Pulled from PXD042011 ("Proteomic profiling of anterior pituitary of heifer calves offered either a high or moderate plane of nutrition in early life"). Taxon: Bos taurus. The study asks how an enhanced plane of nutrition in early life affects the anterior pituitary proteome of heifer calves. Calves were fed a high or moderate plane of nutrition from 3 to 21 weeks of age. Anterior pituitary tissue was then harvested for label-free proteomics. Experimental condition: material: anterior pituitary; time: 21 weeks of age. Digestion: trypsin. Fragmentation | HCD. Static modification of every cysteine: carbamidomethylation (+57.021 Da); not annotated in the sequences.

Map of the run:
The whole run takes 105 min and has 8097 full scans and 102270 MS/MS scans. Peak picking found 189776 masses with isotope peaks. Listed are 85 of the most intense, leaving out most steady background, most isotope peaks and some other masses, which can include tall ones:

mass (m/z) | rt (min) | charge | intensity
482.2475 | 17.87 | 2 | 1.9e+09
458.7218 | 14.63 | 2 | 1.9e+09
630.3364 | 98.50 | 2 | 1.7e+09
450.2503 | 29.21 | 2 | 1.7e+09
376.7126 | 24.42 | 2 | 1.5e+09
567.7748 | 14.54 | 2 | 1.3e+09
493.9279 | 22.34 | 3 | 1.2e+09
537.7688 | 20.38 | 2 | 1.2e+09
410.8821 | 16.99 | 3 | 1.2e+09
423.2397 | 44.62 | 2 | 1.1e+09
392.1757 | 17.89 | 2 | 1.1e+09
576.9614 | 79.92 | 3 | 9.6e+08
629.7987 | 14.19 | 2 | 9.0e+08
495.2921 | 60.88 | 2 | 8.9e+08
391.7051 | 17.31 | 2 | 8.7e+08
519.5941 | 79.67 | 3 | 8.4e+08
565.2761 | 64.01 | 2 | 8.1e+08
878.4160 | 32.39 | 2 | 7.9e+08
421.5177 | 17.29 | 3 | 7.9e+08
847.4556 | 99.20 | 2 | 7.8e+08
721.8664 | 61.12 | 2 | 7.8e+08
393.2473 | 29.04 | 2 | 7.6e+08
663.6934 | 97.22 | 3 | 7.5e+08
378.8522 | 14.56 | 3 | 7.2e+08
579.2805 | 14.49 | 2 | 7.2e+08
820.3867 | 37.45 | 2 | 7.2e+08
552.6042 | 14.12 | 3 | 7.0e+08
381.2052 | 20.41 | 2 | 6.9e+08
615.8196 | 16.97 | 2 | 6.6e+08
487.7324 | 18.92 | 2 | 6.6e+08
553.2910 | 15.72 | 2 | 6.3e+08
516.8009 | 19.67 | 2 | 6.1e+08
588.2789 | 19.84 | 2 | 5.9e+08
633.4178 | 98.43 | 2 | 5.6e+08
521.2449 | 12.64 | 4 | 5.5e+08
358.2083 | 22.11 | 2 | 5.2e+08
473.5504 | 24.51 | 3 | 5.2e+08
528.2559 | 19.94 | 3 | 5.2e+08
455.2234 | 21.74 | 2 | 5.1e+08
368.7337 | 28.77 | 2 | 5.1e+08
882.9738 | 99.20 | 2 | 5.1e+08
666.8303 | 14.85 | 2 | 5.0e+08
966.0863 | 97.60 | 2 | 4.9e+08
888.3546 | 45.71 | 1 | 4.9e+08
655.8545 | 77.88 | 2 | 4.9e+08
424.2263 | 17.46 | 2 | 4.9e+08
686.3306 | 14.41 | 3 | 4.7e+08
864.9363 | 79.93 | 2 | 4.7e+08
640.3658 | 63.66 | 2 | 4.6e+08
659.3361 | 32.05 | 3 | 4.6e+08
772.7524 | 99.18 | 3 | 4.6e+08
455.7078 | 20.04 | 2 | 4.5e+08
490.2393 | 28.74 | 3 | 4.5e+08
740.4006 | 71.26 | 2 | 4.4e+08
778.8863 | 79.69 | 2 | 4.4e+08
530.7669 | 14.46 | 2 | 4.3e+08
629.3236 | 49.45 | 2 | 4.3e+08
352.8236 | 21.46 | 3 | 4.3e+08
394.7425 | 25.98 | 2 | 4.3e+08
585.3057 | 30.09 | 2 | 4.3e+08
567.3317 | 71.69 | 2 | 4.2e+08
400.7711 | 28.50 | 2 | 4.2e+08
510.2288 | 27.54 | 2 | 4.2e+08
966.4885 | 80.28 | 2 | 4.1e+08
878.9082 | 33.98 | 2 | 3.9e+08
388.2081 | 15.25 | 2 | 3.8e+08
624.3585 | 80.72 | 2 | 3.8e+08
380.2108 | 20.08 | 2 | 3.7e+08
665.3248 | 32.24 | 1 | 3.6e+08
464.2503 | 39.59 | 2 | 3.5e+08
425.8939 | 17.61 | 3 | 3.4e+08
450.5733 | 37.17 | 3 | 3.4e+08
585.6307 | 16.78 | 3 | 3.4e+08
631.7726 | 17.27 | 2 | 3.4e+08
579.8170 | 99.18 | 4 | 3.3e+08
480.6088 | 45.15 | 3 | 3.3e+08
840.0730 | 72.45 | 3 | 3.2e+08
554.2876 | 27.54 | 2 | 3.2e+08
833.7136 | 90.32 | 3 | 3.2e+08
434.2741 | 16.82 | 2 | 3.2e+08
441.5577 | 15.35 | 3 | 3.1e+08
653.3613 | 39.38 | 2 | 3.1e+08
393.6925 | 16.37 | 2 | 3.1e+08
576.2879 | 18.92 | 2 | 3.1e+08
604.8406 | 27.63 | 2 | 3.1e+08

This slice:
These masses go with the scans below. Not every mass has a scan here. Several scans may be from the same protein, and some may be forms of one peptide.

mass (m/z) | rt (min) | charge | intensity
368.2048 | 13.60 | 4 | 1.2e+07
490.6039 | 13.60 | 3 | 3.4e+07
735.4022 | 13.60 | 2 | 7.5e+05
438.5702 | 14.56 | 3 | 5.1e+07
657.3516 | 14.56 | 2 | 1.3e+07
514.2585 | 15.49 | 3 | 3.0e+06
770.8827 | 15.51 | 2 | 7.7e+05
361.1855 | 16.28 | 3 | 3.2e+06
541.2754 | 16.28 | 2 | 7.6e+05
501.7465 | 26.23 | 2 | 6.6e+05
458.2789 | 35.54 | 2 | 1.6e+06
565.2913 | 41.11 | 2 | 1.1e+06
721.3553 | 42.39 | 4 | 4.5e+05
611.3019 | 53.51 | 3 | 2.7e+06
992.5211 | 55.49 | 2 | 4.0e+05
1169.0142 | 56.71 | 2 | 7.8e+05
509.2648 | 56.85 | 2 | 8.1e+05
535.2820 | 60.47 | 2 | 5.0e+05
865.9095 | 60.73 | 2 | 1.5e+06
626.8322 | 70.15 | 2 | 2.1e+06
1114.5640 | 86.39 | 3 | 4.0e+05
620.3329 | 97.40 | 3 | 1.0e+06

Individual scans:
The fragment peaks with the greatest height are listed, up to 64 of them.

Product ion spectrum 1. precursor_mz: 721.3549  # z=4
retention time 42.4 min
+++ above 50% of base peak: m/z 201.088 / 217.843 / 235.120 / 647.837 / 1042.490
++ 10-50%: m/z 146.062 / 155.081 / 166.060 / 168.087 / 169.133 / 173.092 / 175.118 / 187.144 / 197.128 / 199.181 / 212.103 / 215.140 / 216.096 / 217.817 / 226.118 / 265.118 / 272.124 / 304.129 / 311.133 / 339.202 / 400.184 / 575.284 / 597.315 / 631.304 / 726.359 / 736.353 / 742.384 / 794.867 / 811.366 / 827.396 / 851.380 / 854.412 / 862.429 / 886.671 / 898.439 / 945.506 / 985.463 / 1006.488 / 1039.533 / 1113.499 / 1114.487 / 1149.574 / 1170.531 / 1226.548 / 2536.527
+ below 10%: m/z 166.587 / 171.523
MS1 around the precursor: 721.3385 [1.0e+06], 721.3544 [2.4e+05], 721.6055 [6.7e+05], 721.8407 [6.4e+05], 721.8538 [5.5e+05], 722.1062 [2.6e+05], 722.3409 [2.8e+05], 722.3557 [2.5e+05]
First choice: RRVPVSQPGMADPHQLFDDTSSAQSR (60%); else none of these (40%)
Source protein: Protein YIF1 (YIF1B, A0A3Q1MRZ8), if the peptide is right
Peak assignments:
- 175.118: y1
- 647.837: b12++
- 736.353: y7
- 794.867: y14++
- 851.380: y8
- 1226.548: y11

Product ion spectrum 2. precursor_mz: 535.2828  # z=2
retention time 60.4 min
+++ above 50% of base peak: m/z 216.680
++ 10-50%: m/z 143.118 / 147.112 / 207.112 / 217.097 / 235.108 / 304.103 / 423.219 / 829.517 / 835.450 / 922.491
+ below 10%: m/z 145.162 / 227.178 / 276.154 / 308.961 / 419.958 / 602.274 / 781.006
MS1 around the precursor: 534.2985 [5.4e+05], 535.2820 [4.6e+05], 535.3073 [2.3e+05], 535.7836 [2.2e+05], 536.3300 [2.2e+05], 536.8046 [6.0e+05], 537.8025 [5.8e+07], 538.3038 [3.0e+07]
First choice: FSAEVIFEK (99%)
Source protein: Exopolyphosphatase PRUNE1 (PRUNE1, Q5E9Y6)
Peak assignments:
- 147.112: y1
- 207.112: a2
- 217.097: b2-H2O
- 235.108: b2
- 276.154: y2
- 423.219: y3
- 835.450: y7
- 922.491: y8

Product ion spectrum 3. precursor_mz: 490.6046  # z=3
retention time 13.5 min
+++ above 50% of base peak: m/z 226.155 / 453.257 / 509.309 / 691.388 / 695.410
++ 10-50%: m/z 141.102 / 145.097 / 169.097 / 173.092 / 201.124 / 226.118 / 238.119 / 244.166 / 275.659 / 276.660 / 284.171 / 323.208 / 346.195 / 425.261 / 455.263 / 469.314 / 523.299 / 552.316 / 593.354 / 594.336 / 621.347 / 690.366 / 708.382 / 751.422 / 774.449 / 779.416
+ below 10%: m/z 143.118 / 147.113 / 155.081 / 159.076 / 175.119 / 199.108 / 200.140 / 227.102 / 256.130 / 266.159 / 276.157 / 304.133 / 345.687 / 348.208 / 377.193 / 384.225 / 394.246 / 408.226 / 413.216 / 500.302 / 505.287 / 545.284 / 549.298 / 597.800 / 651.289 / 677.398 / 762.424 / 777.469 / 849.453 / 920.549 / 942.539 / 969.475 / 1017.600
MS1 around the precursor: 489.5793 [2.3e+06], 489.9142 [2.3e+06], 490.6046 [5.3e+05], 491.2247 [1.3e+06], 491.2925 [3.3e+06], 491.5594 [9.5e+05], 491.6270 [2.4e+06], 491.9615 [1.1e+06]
First choice: RGAPAPASAPAPAAHK (99%)
Source protein: H1.10 linker histone (H1-10, F1MMU4)
Peak assignments:
- 147.113: y1
- 226.118: internal GAP
- 238.119: internal PAS-H2O
- 256.130: internal PAS
- 266.159: y2-H2O
- 275.659: b6++
- 284.171: y2
- 345.687: b8-H2O++
- 346.195: y7++
- 377.193: internal PAAH
- 408.226: internal PAPAA
- 425.261: a5
- 453.257: b5
- 523.299: y5
- 545.284: internal PAPAAH
- 549.298: b13-H2O++
- 593.354: a7
- 594.336: y6
- 621.347: b7
- 690.366: b8-H2O
- 691.388: y7
- 708.382: b8
- 751.422: a9
- 762.424: y8
- 779.416: b9
- 849.453: y9

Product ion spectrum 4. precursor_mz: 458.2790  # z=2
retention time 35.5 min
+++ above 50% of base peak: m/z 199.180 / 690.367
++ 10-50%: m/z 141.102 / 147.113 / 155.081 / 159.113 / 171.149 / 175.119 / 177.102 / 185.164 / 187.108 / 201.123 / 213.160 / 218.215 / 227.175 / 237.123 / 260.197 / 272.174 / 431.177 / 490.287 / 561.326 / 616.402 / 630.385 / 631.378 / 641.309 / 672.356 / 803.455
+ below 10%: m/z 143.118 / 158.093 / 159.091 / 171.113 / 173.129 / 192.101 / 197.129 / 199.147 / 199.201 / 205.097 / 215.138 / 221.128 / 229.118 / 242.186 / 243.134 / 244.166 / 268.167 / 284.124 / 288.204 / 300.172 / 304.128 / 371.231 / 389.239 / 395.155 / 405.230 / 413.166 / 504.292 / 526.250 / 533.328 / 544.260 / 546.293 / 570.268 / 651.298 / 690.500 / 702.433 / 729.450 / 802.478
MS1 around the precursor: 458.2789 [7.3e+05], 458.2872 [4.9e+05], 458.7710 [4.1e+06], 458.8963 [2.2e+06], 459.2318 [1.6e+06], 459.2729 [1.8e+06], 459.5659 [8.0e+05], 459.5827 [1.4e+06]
First choice: SVVPALTTK (98%)
Source protein: ATP-dependent (S)-NAD(P)H-hydrate dehydratase (NAXD, E1BNQ4)
Peak assignments:
- 147.113: y1
- 159.113: a2
- 187.108: b2
- 268.167: b3-H2O
- 533.328: y5
- 630.385: y6
- 729.450: y7

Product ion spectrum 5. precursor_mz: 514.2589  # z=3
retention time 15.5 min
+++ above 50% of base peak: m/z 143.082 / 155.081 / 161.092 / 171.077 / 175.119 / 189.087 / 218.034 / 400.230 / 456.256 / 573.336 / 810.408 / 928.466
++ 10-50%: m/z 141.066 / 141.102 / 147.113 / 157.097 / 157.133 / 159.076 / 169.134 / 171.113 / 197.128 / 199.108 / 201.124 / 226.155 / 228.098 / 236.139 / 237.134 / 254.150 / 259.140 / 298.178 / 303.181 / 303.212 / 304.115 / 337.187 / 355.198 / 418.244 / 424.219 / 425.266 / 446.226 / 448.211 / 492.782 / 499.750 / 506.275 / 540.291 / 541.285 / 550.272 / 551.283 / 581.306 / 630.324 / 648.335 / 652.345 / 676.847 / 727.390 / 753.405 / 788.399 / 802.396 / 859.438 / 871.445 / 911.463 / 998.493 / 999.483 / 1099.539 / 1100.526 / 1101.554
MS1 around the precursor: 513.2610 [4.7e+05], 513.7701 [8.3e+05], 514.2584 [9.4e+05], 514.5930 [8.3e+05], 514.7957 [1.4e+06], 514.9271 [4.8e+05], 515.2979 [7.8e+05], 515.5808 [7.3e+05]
First choice: STGPVTSTGTAYDRK (99%)
Source protein: Claudin-3 (CLDN3, Q765N9)
Peak assignments:
- 147.113: y1
- 161.092: a2
- 171.077: b2-H2O
- 189.087: b2
- 228.098: b3-H2O
- 254.150: internal GPV
- 298.178: internal PVT
- 303.212: y2
- 355.198: internal TGPV
- 400.230: y3-H2O
- 418.244: y3
- 424.219: b5-H2O
- 499.750: y9++
- 550.272: y10++
- 581.306: y4
- 648.335: y12++
- 652.345: y5
- 676.847: y13++
- 810.408: y7
- 911.463: y8
- 998.493: y9
- 1099.539: y10

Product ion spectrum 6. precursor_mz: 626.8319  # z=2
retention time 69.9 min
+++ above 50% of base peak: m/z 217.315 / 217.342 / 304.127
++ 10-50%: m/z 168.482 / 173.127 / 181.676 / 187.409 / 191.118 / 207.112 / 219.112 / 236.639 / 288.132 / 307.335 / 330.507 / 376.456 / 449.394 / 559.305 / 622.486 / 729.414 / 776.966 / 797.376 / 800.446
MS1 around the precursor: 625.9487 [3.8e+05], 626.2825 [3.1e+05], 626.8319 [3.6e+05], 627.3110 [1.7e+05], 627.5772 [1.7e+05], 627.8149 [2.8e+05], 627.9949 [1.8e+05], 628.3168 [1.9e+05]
First choice: AFSFAGLPESVK (90%)
Source protein: Fraser extracellular matrix complex subunit 1 (FRAS1, F1N740)
Peak assignments:
- 191.118: a2
- 219.112: b2
- 288.132: b3-H2O
- 559.305: y5
- 729.414: y7
- 800.446: y8

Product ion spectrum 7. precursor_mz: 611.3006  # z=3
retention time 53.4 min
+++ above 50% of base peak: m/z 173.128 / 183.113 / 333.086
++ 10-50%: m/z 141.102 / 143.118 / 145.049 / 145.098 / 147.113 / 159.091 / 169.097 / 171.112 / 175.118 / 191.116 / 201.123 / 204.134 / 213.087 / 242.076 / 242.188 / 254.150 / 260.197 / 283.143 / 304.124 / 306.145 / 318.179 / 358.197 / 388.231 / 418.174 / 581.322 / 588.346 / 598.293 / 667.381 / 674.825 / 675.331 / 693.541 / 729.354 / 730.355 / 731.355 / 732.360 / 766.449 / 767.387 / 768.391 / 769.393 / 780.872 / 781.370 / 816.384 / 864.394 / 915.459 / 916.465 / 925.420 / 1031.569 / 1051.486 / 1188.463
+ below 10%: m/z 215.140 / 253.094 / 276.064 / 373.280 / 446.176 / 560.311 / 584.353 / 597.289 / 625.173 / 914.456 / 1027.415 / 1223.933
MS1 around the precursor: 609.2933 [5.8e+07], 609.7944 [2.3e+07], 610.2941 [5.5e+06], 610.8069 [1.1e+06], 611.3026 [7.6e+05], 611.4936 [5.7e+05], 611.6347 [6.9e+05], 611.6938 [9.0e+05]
First choice: VTAPDSDDHQVMYILK (99%)
Source protein: Fraser extracellular matrix complex subunit 1 (FRAS1, F1N740)
Peak assignments:
- 147.113: y1
- 173.128: a2
- 183.113: b2-H2O
- 201.123: b2
- 242.188: y2-H2O
- 254.150: b3-H2O
- 260.197: y2
- 373.280: y3
- 667.381: y5
- 674.825: y11++
- 675.331: y11++ iso1
- 766.449: y6
- 780.872: y13++
- 781.370: y13++ iso1
- 816.384: y14++
- 1031.569: y8
Further peaks fit a co-eluting peptide: AAYFGIYDTAK/2 at m/z 610.30, with b3 306.145, y5 597.289, y7 767.387, y8 914.456

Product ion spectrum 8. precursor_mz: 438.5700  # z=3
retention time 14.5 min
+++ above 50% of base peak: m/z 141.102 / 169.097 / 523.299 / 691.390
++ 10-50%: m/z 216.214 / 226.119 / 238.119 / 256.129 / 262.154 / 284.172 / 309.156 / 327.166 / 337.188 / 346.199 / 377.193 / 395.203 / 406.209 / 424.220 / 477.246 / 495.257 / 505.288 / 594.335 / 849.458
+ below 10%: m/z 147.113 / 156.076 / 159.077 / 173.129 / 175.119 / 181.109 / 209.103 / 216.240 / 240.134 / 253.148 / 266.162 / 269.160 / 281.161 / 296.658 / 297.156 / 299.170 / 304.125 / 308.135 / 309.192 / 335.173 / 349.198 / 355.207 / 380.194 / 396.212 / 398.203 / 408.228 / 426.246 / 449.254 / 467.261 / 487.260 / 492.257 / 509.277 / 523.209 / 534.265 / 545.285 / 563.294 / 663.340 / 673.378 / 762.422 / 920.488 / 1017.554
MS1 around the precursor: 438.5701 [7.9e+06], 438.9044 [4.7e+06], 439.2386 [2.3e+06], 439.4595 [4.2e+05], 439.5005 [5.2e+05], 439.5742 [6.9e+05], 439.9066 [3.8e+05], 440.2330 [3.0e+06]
Compared with scan 3, the neutral mass is about 156.10 Da lighter. The peaks in common include scan 3's y1, y2, y5, y6, y7, y7++, y8 and y9. Moved by the same mass: that scan's b5 to 297.156 (b4 here).
First choice: GAPAPASAPAPAAHK (99%)
Source protein: H1.10 linker histone (H1-10, F1MMU4)
Peak assignments:
- 147.113: y1
- 226.119: b3
- 238.119: internal PAS-H2O
- 240.134: internal APA
- 256.129: internal PAS
- 262.154: y5++
- 266.162: y2-H2O
- 269.160: a4
- 284.172: y2
- 297.156: b4
- 327.166: internal APAS
- 337.188: internal APAP
- 346.199: y7++
- 355.207: y3
- 377.193: internal PAAH
- 424.220: internal PAPAS
- 426.246: y4
- 495.257: internal PAPASA
- 509.277: y11++
- 523.299: y5
- 534.265: b7-H2O
- 545.285: internal PAPAAH
- 594.335: y6
- 691.390: y7
- 762.422: y8
- 849.458: y9
- 920.488: y10
- 1017.554: y11

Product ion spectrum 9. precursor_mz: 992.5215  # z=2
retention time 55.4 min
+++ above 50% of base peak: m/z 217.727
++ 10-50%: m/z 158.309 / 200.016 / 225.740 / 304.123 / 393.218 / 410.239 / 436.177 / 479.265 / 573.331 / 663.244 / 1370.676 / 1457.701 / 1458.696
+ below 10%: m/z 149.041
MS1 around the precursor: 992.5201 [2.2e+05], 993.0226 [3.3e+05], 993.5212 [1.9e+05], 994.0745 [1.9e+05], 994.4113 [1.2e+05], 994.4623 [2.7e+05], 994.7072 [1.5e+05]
First choice: VSLGGISPAGQETVDANLQK (60%); else none of these (40%)
Source protein: Metaxin (MTX3, A0AAA9RVH2), if the peptide is right
Peak assignments:
- 573.331: y5
- 1370.676: y13
- 1457.701: y14
- 1458.696: y14 iso1

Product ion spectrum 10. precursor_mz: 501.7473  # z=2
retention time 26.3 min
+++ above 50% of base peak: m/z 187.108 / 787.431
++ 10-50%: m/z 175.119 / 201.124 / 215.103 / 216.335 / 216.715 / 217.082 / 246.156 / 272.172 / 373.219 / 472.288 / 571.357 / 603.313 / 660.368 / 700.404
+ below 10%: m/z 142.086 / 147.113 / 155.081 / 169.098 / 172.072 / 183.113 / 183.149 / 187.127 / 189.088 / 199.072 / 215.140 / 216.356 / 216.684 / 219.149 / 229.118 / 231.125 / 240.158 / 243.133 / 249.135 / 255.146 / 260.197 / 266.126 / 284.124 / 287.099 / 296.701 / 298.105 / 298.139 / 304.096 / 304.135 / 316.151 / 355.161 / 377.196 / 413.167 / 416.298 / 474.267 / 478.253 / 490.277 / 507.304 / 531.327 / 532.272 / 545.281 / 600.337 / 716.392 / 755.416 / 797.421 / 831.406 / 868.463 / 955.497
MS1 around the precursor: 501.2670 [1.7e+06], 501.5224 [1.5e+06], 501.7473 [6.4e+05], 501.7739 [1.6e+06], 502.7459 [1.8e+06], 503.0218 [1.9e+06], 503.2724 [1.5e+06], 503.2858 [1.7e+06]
First choice: GNDLELDAR (90%)
Source protein: Integrin alpha-3 (ITGA3, F1MMS9)
Peak assignments:
- 172.072: b2
- 175.119: y1
- 246.156: y2
- 287.099: b3
- 474.267: y4
- 603.313: y5
- 716.392: y6
Further peaks fit a co-eluting peptide: DVSEVVTPR/2 at m/z 501.27, with b2 215.103, y2 272.172, y3 373.219, y4 472.288, y5 571.357, y7 787.431

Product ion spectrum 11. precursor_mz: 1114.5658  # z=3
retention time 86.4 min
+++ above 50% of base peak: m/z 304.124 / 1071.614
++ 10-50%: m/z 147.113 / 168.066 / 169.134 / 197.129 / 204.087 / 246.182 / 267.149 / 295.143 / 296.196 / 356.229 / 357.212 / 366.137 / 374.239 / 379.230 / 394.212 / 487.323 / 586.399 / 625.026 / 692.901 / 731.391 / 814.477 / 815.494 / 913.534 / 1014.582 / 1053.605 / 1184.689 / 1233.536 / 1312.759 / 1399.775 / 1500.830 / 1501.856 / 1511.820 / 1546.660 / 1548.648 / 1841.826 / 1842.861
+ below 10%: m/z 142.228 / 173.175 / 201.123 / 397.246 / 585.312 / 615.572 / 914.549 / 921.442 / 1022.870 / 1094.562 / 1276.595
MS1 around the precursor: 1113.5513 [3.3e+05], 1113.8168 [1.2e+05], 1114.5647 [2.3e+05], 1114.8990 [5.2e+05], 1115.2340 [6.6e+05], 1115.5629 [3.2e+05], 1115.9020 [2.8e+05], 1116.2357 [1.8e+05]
First choice: FFVDGQWTHDPSEPVVTSQLGTVNNVIQVK (99%)
Source protein: 5'-AMP-activated protein kinase subunit beta-1 (PRKAB1, Q5BIS9)
Peak assignments:
- 147.113: y1
- 169.134: internal PV-CO
- 197.129: internal PV
- 201.123: internal VT
- 246.182: y2
- 267.149: a2
- 295.143: b2
- 296.196: internal PVV
- 356.229: y3-H2O
- 357.212: y3-NH3
- 374.239: y3
- 394.212: b3
- 397.246: internal PVVT
- 487.323: y4
- 586.399: y5
- 814.477: y7
- 913.534: y8
- 921.442: b16++
- 1014.582: y9
- 1053.605: y10-H2O
- 1071.614: y10
- 1184.689: y11
- 1233.536: b10
- 1312.759: y12
- 1399.775: y13
- 1500.830: y14
- 1546.660: b13
- 1841.826: b16

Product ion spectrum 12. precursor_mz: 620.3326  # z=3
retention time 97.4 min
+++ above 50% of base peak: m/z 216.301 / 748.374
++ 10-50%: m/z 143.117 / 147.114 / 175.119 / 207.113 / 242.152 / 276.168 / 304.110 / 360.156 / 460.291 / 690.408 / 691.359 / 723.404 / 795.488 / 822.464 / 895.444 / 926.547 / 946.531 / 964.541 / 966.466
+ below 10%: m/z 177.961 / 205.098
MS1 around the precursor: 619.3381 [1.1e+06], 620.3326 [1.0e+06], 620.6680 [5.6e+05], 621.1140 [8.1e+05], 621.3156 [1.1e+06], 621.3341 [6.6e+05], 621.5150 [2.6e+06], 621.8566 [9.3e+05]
First choice: TGGPSPLLVAAFGACALTR (99%)
Source protein: ATP-dependent (S)-NAD(P)H-hydrate dehydratase (NAXD, E1BNQ4)
Peak assignments:
- 175.119: y1
- 205.098: internal FG
- 242.152: internal VAA
- 276.168: y2
- 460.291: y4
- 691.359: y6
- 723.404: b8
- 748.374: y7
- 822.464: b9
- 895.444: y8
- 946.531: b11-H2O
- 964.541: b11
- 966.466: y9

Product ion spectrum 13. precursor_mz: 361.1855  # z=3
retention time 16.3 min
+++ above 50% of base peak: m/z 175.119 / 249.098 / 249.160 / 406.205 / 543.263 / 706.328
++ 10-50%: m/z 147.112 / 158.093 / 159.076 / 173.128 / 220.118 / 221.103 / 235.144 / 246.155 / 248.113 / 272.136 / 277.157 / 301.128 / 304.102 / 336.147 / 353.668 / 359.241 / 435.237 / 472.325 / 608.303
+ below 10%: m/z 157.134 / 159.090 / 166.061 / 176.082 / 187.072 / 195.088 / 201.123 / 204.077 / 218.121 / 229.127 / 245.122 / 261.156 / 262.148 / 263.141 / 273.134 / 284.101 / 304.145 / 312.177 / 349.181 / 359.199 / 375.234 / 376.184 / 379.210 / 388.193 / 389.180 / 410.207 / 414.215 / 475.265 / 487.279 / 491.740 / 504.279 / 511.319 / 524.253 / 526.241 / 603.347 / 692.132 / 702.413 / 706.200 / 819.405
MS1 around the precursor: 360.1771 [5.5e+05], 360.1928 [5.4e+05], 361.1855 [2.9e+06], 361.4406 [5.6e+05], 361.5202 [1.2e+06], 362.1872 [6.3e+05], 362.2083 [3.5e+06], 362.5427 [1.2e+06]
First choice: VYIYHGSSR (99%)
Source protein: Integrin alpha-3 (ITGA3, F1MMS9)
Peak assignments:
- 158.093: y1-NH3
- 175.119: y1
- 195.088: internal HG
- 235.144: a2
- 245.122: y2-NH3
- 249.160: internal YI-CO
- 262.148: y2
- 263.141: b2
- 272.136: y5++
- 273.134: internal YH-CO
- 277.157: internal YI
- 301.128: internal YH
- 349.181: y3
- 353.668: y6++
- 388.193: y4-H2O
- 389.180: y4-NH3
- 406.205: y4
- 410.207: y7++
- 414.215: internal IYH
- 491.740: y8++
- 526.241: y5-NH3
- 543.263: y5
- 706.328: y6
- 819.405: y7

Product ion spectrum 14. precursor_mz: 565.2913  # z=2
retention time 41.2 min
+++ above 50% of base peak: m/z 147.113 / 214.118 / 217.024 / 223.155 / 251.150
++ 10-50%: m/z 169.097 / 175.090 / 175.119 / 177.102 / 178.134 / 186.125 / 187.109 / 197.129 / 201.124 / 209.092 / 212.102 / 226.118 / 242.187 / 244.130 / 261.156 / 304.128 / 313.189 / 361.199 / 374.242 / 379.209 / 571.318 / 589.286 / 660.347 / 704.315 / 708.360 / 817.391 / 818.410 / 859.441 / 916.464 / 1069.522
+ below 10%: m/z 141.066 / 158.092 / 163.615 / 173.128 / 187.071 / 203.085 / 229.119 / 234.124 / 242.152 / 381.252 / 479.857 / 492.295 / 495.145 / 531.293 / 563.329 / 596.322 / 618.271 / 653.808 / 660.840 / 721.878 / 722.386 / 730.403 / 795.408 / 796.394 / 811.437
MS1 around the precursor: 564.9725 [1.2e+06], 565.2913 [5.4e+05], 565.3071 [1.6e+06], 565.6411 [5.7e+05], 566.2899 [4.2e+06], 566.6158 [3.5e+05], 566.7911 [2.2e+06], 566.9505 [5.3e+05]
First choice: VNVIDNNWR (99%)
Source protein: Metaxin (MTX3, A0AAA9RVH2)
Peak assignments:
- 158.092: y1-NH3
- 175.119: y1
- 186.125: a2
- 214.118: b2
- 313.189: b3
- 361.199: y2
- 589.286: y4
- 704.315: y5
- 817.391: y6
- 916.464: y7

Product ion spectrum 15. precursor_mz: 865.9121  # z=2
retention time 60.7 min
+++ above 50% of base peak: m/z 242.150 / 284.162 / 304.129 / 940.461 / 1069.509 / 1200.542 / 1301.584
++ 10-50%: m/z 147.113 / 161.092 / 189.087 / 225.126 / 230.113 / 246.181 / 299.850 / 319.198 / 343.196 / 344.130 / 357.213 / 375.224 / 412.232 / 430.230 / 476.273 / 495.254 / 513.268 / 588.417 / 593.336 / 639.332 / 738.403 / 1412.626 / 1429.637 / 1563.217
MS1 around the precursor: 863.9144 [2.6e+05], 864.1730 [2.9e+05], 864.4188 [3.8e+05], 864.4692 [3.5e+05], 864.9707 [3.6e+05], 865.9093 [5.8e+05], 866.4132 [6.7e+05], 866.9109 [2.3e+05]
First choice: STIQTMESDVYTEVK (99%)
Source protein: Cytoskeleton associated protein 4 (CKAP4, F1ME65)
Peak assignments:
- 147.113: y1
- 161.092: a2
- 189.087: b2
- 230.113: internal QT
- 242.150: internal IQ
- 246.181: y2
- 284.162: b3-H2O
- 343.196: internal TIQ
- 357.213: y3-H2O
- 375.224: y3
- 430.230: b4
- 476.273: y4
- 513.268: b5-H2O
- 639.332: y5
- 738.403: y6
- 940.461: y8
- 1069.509: y9
- 1200.542: y10
- 1301.584: y11
- 1412.626: y12-NH3
- 1429.637: y12

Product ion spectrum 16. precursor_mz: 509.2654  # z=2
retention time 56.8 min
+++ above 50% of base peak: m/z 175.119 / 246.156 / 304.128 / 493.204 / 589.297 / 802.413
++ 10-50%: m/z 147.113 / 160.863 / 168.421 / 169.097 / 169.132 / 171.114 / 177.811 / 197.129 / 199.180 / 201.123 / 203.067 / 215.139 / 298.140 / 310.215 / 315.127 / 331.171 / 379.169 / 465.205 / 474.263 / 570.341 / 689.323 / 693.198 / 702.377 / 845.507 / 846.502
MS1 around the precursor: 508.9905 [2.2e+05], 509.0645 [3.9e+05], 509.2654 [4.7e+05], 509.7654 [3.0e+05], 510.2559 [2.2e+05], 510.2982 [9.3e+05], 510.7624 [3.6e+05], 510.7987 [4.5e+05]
First choice: DSLLDLDAR (99%)
Source protein: Paternally-expressed gene 3 protein (PEG3, Q6H236)
Peak assignments:
- 175.119: y1
- 203.067: b2
- 246.156: y2
- 298.140: b3-H2O
- 474.263: y4
- 589.297: y5
- 702.377: y6

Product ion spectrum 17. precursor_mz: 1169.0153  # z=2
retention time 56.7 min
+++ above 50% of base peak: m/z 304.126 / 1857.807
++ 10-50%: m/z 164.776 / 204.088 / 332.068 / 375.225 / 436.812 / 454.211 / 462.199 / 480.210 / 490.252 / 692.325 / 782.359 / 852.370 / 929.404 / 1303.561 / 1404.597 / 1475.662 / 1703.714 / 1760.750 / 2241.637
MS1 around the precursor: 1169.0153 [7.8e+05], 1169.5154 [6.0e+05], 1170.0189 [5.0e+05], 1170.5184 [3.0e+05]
First choice: YTAGSPGPMATGDTFTYEDVEK (90%)
Source protein: Fraser extracellular matrix complex subunit 1 (FRAS1, F1N740)
Peak assignments:
- 375.225: y3
- 454.211: internal PGPMA
- 462.199: b5-H2O
- 480.210: b5
- 490.252: y4
- 782.359: y6
- 852.370: y15++
- 929.404: y17++
- 1303.561: y11
- 1404.597: y12
- 1475.662: y13
- 1703.714: y15
- 1760.750: y16
- 1857.807: y17

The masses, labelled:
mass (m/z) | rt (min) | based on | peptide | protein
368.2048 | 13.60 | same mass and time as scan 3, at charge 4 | RGAPAPASAPAPAAHK | H1-10
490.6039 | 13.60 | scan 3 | RGAPAPASAPAPAAHK | H1-10
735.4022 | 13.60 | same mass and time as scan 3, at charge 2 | RGAPAPASAPAPAAHK | H1-10
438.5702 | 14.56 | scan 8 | GAPAPASAPAPAAHK | H1-10
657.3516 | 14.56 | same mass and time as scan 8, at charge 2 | GAPAPASAPAPAAHK | H1-10
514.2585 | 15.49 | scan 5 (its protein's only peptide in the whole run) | STGPVTSTGTAYDRK | CLDN3 (rests on one peptide)
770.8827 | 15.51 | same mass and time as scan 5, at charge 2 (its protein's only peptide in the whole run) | STGPVTSTGTAYDRK | CLDN3 (rests on one peptide)
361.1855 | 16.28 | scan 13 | VYIYHGSSR | ITGA3
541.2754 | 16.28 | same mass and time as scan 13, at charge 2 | VYIYHGSSR | ITGA3
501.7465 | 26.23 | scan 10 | GNDLELDAR | ITGA3
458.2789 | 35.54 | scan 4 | SVVPALTTK | NAXD
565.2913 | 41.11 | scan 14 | VNVIDNNWR | MTX3
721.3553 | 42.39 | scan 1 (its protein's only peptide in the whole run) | RRVPVSQPGMADPHQLFDDTSSAQSR (uncertain) | YIF1B, if the peptide is right (rests on one peptide)
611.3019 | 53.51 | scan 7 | VTAPDSDDHQVMYILK | FRAS1
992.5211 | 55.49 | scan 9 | VSLGGISPAGQETVDANLQK (uncertain) | MTX3, if the peptide is right
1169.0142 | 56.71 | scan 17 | YTAGSPGPMATGDTFTYEDVEK | FRAS1
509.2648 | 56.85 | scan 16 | DSLLDLDAR | PEG3
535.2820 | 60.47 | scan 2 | FSAEVIFEK | PRUNE1
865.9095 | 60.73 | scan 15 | STIQTMESDVYTEVK | CKAP4
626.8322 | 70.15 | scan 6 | AFSFAGLPESVK | FRAS1
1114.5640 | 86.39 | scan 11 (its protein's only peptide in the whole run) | FFVDGQWTHDPSEPVVTSQLGTVNNVIQVK | PRKAB1 (rests on one peptide)
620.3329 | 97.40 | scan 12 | TGGPSPLLVAAFGACALTR | NAXD

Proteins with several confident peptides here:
- Scans 3 and 8: 2 peptides of H1.10 linker histone (H1-10, F1MMU4). These scans cover residues 265-280 of its 350 residues.
- Scans 4 and 12: 2 peptides of ATP-dependent (S)-NAD(P)H-hydrate dehydratase (NAXD, E1BNQ4). These scans cover residues 41-49 and 278-296 of its 329 residues.
- Scans 6, 7 and 17: 3 peptides of Fraser extracellular matrix complex subunit 1 (FRAS1, F1N740). These scans cover residues 1553-1564, 1644-1665 and 2102-2117 of its 4010 residues.
- Scans 10 and 13: 2 peptides of Integrin alpha-3 (ITGA3, F1MMS9). These scans cover residues 165-173 and 398-406 of its 1050 residues.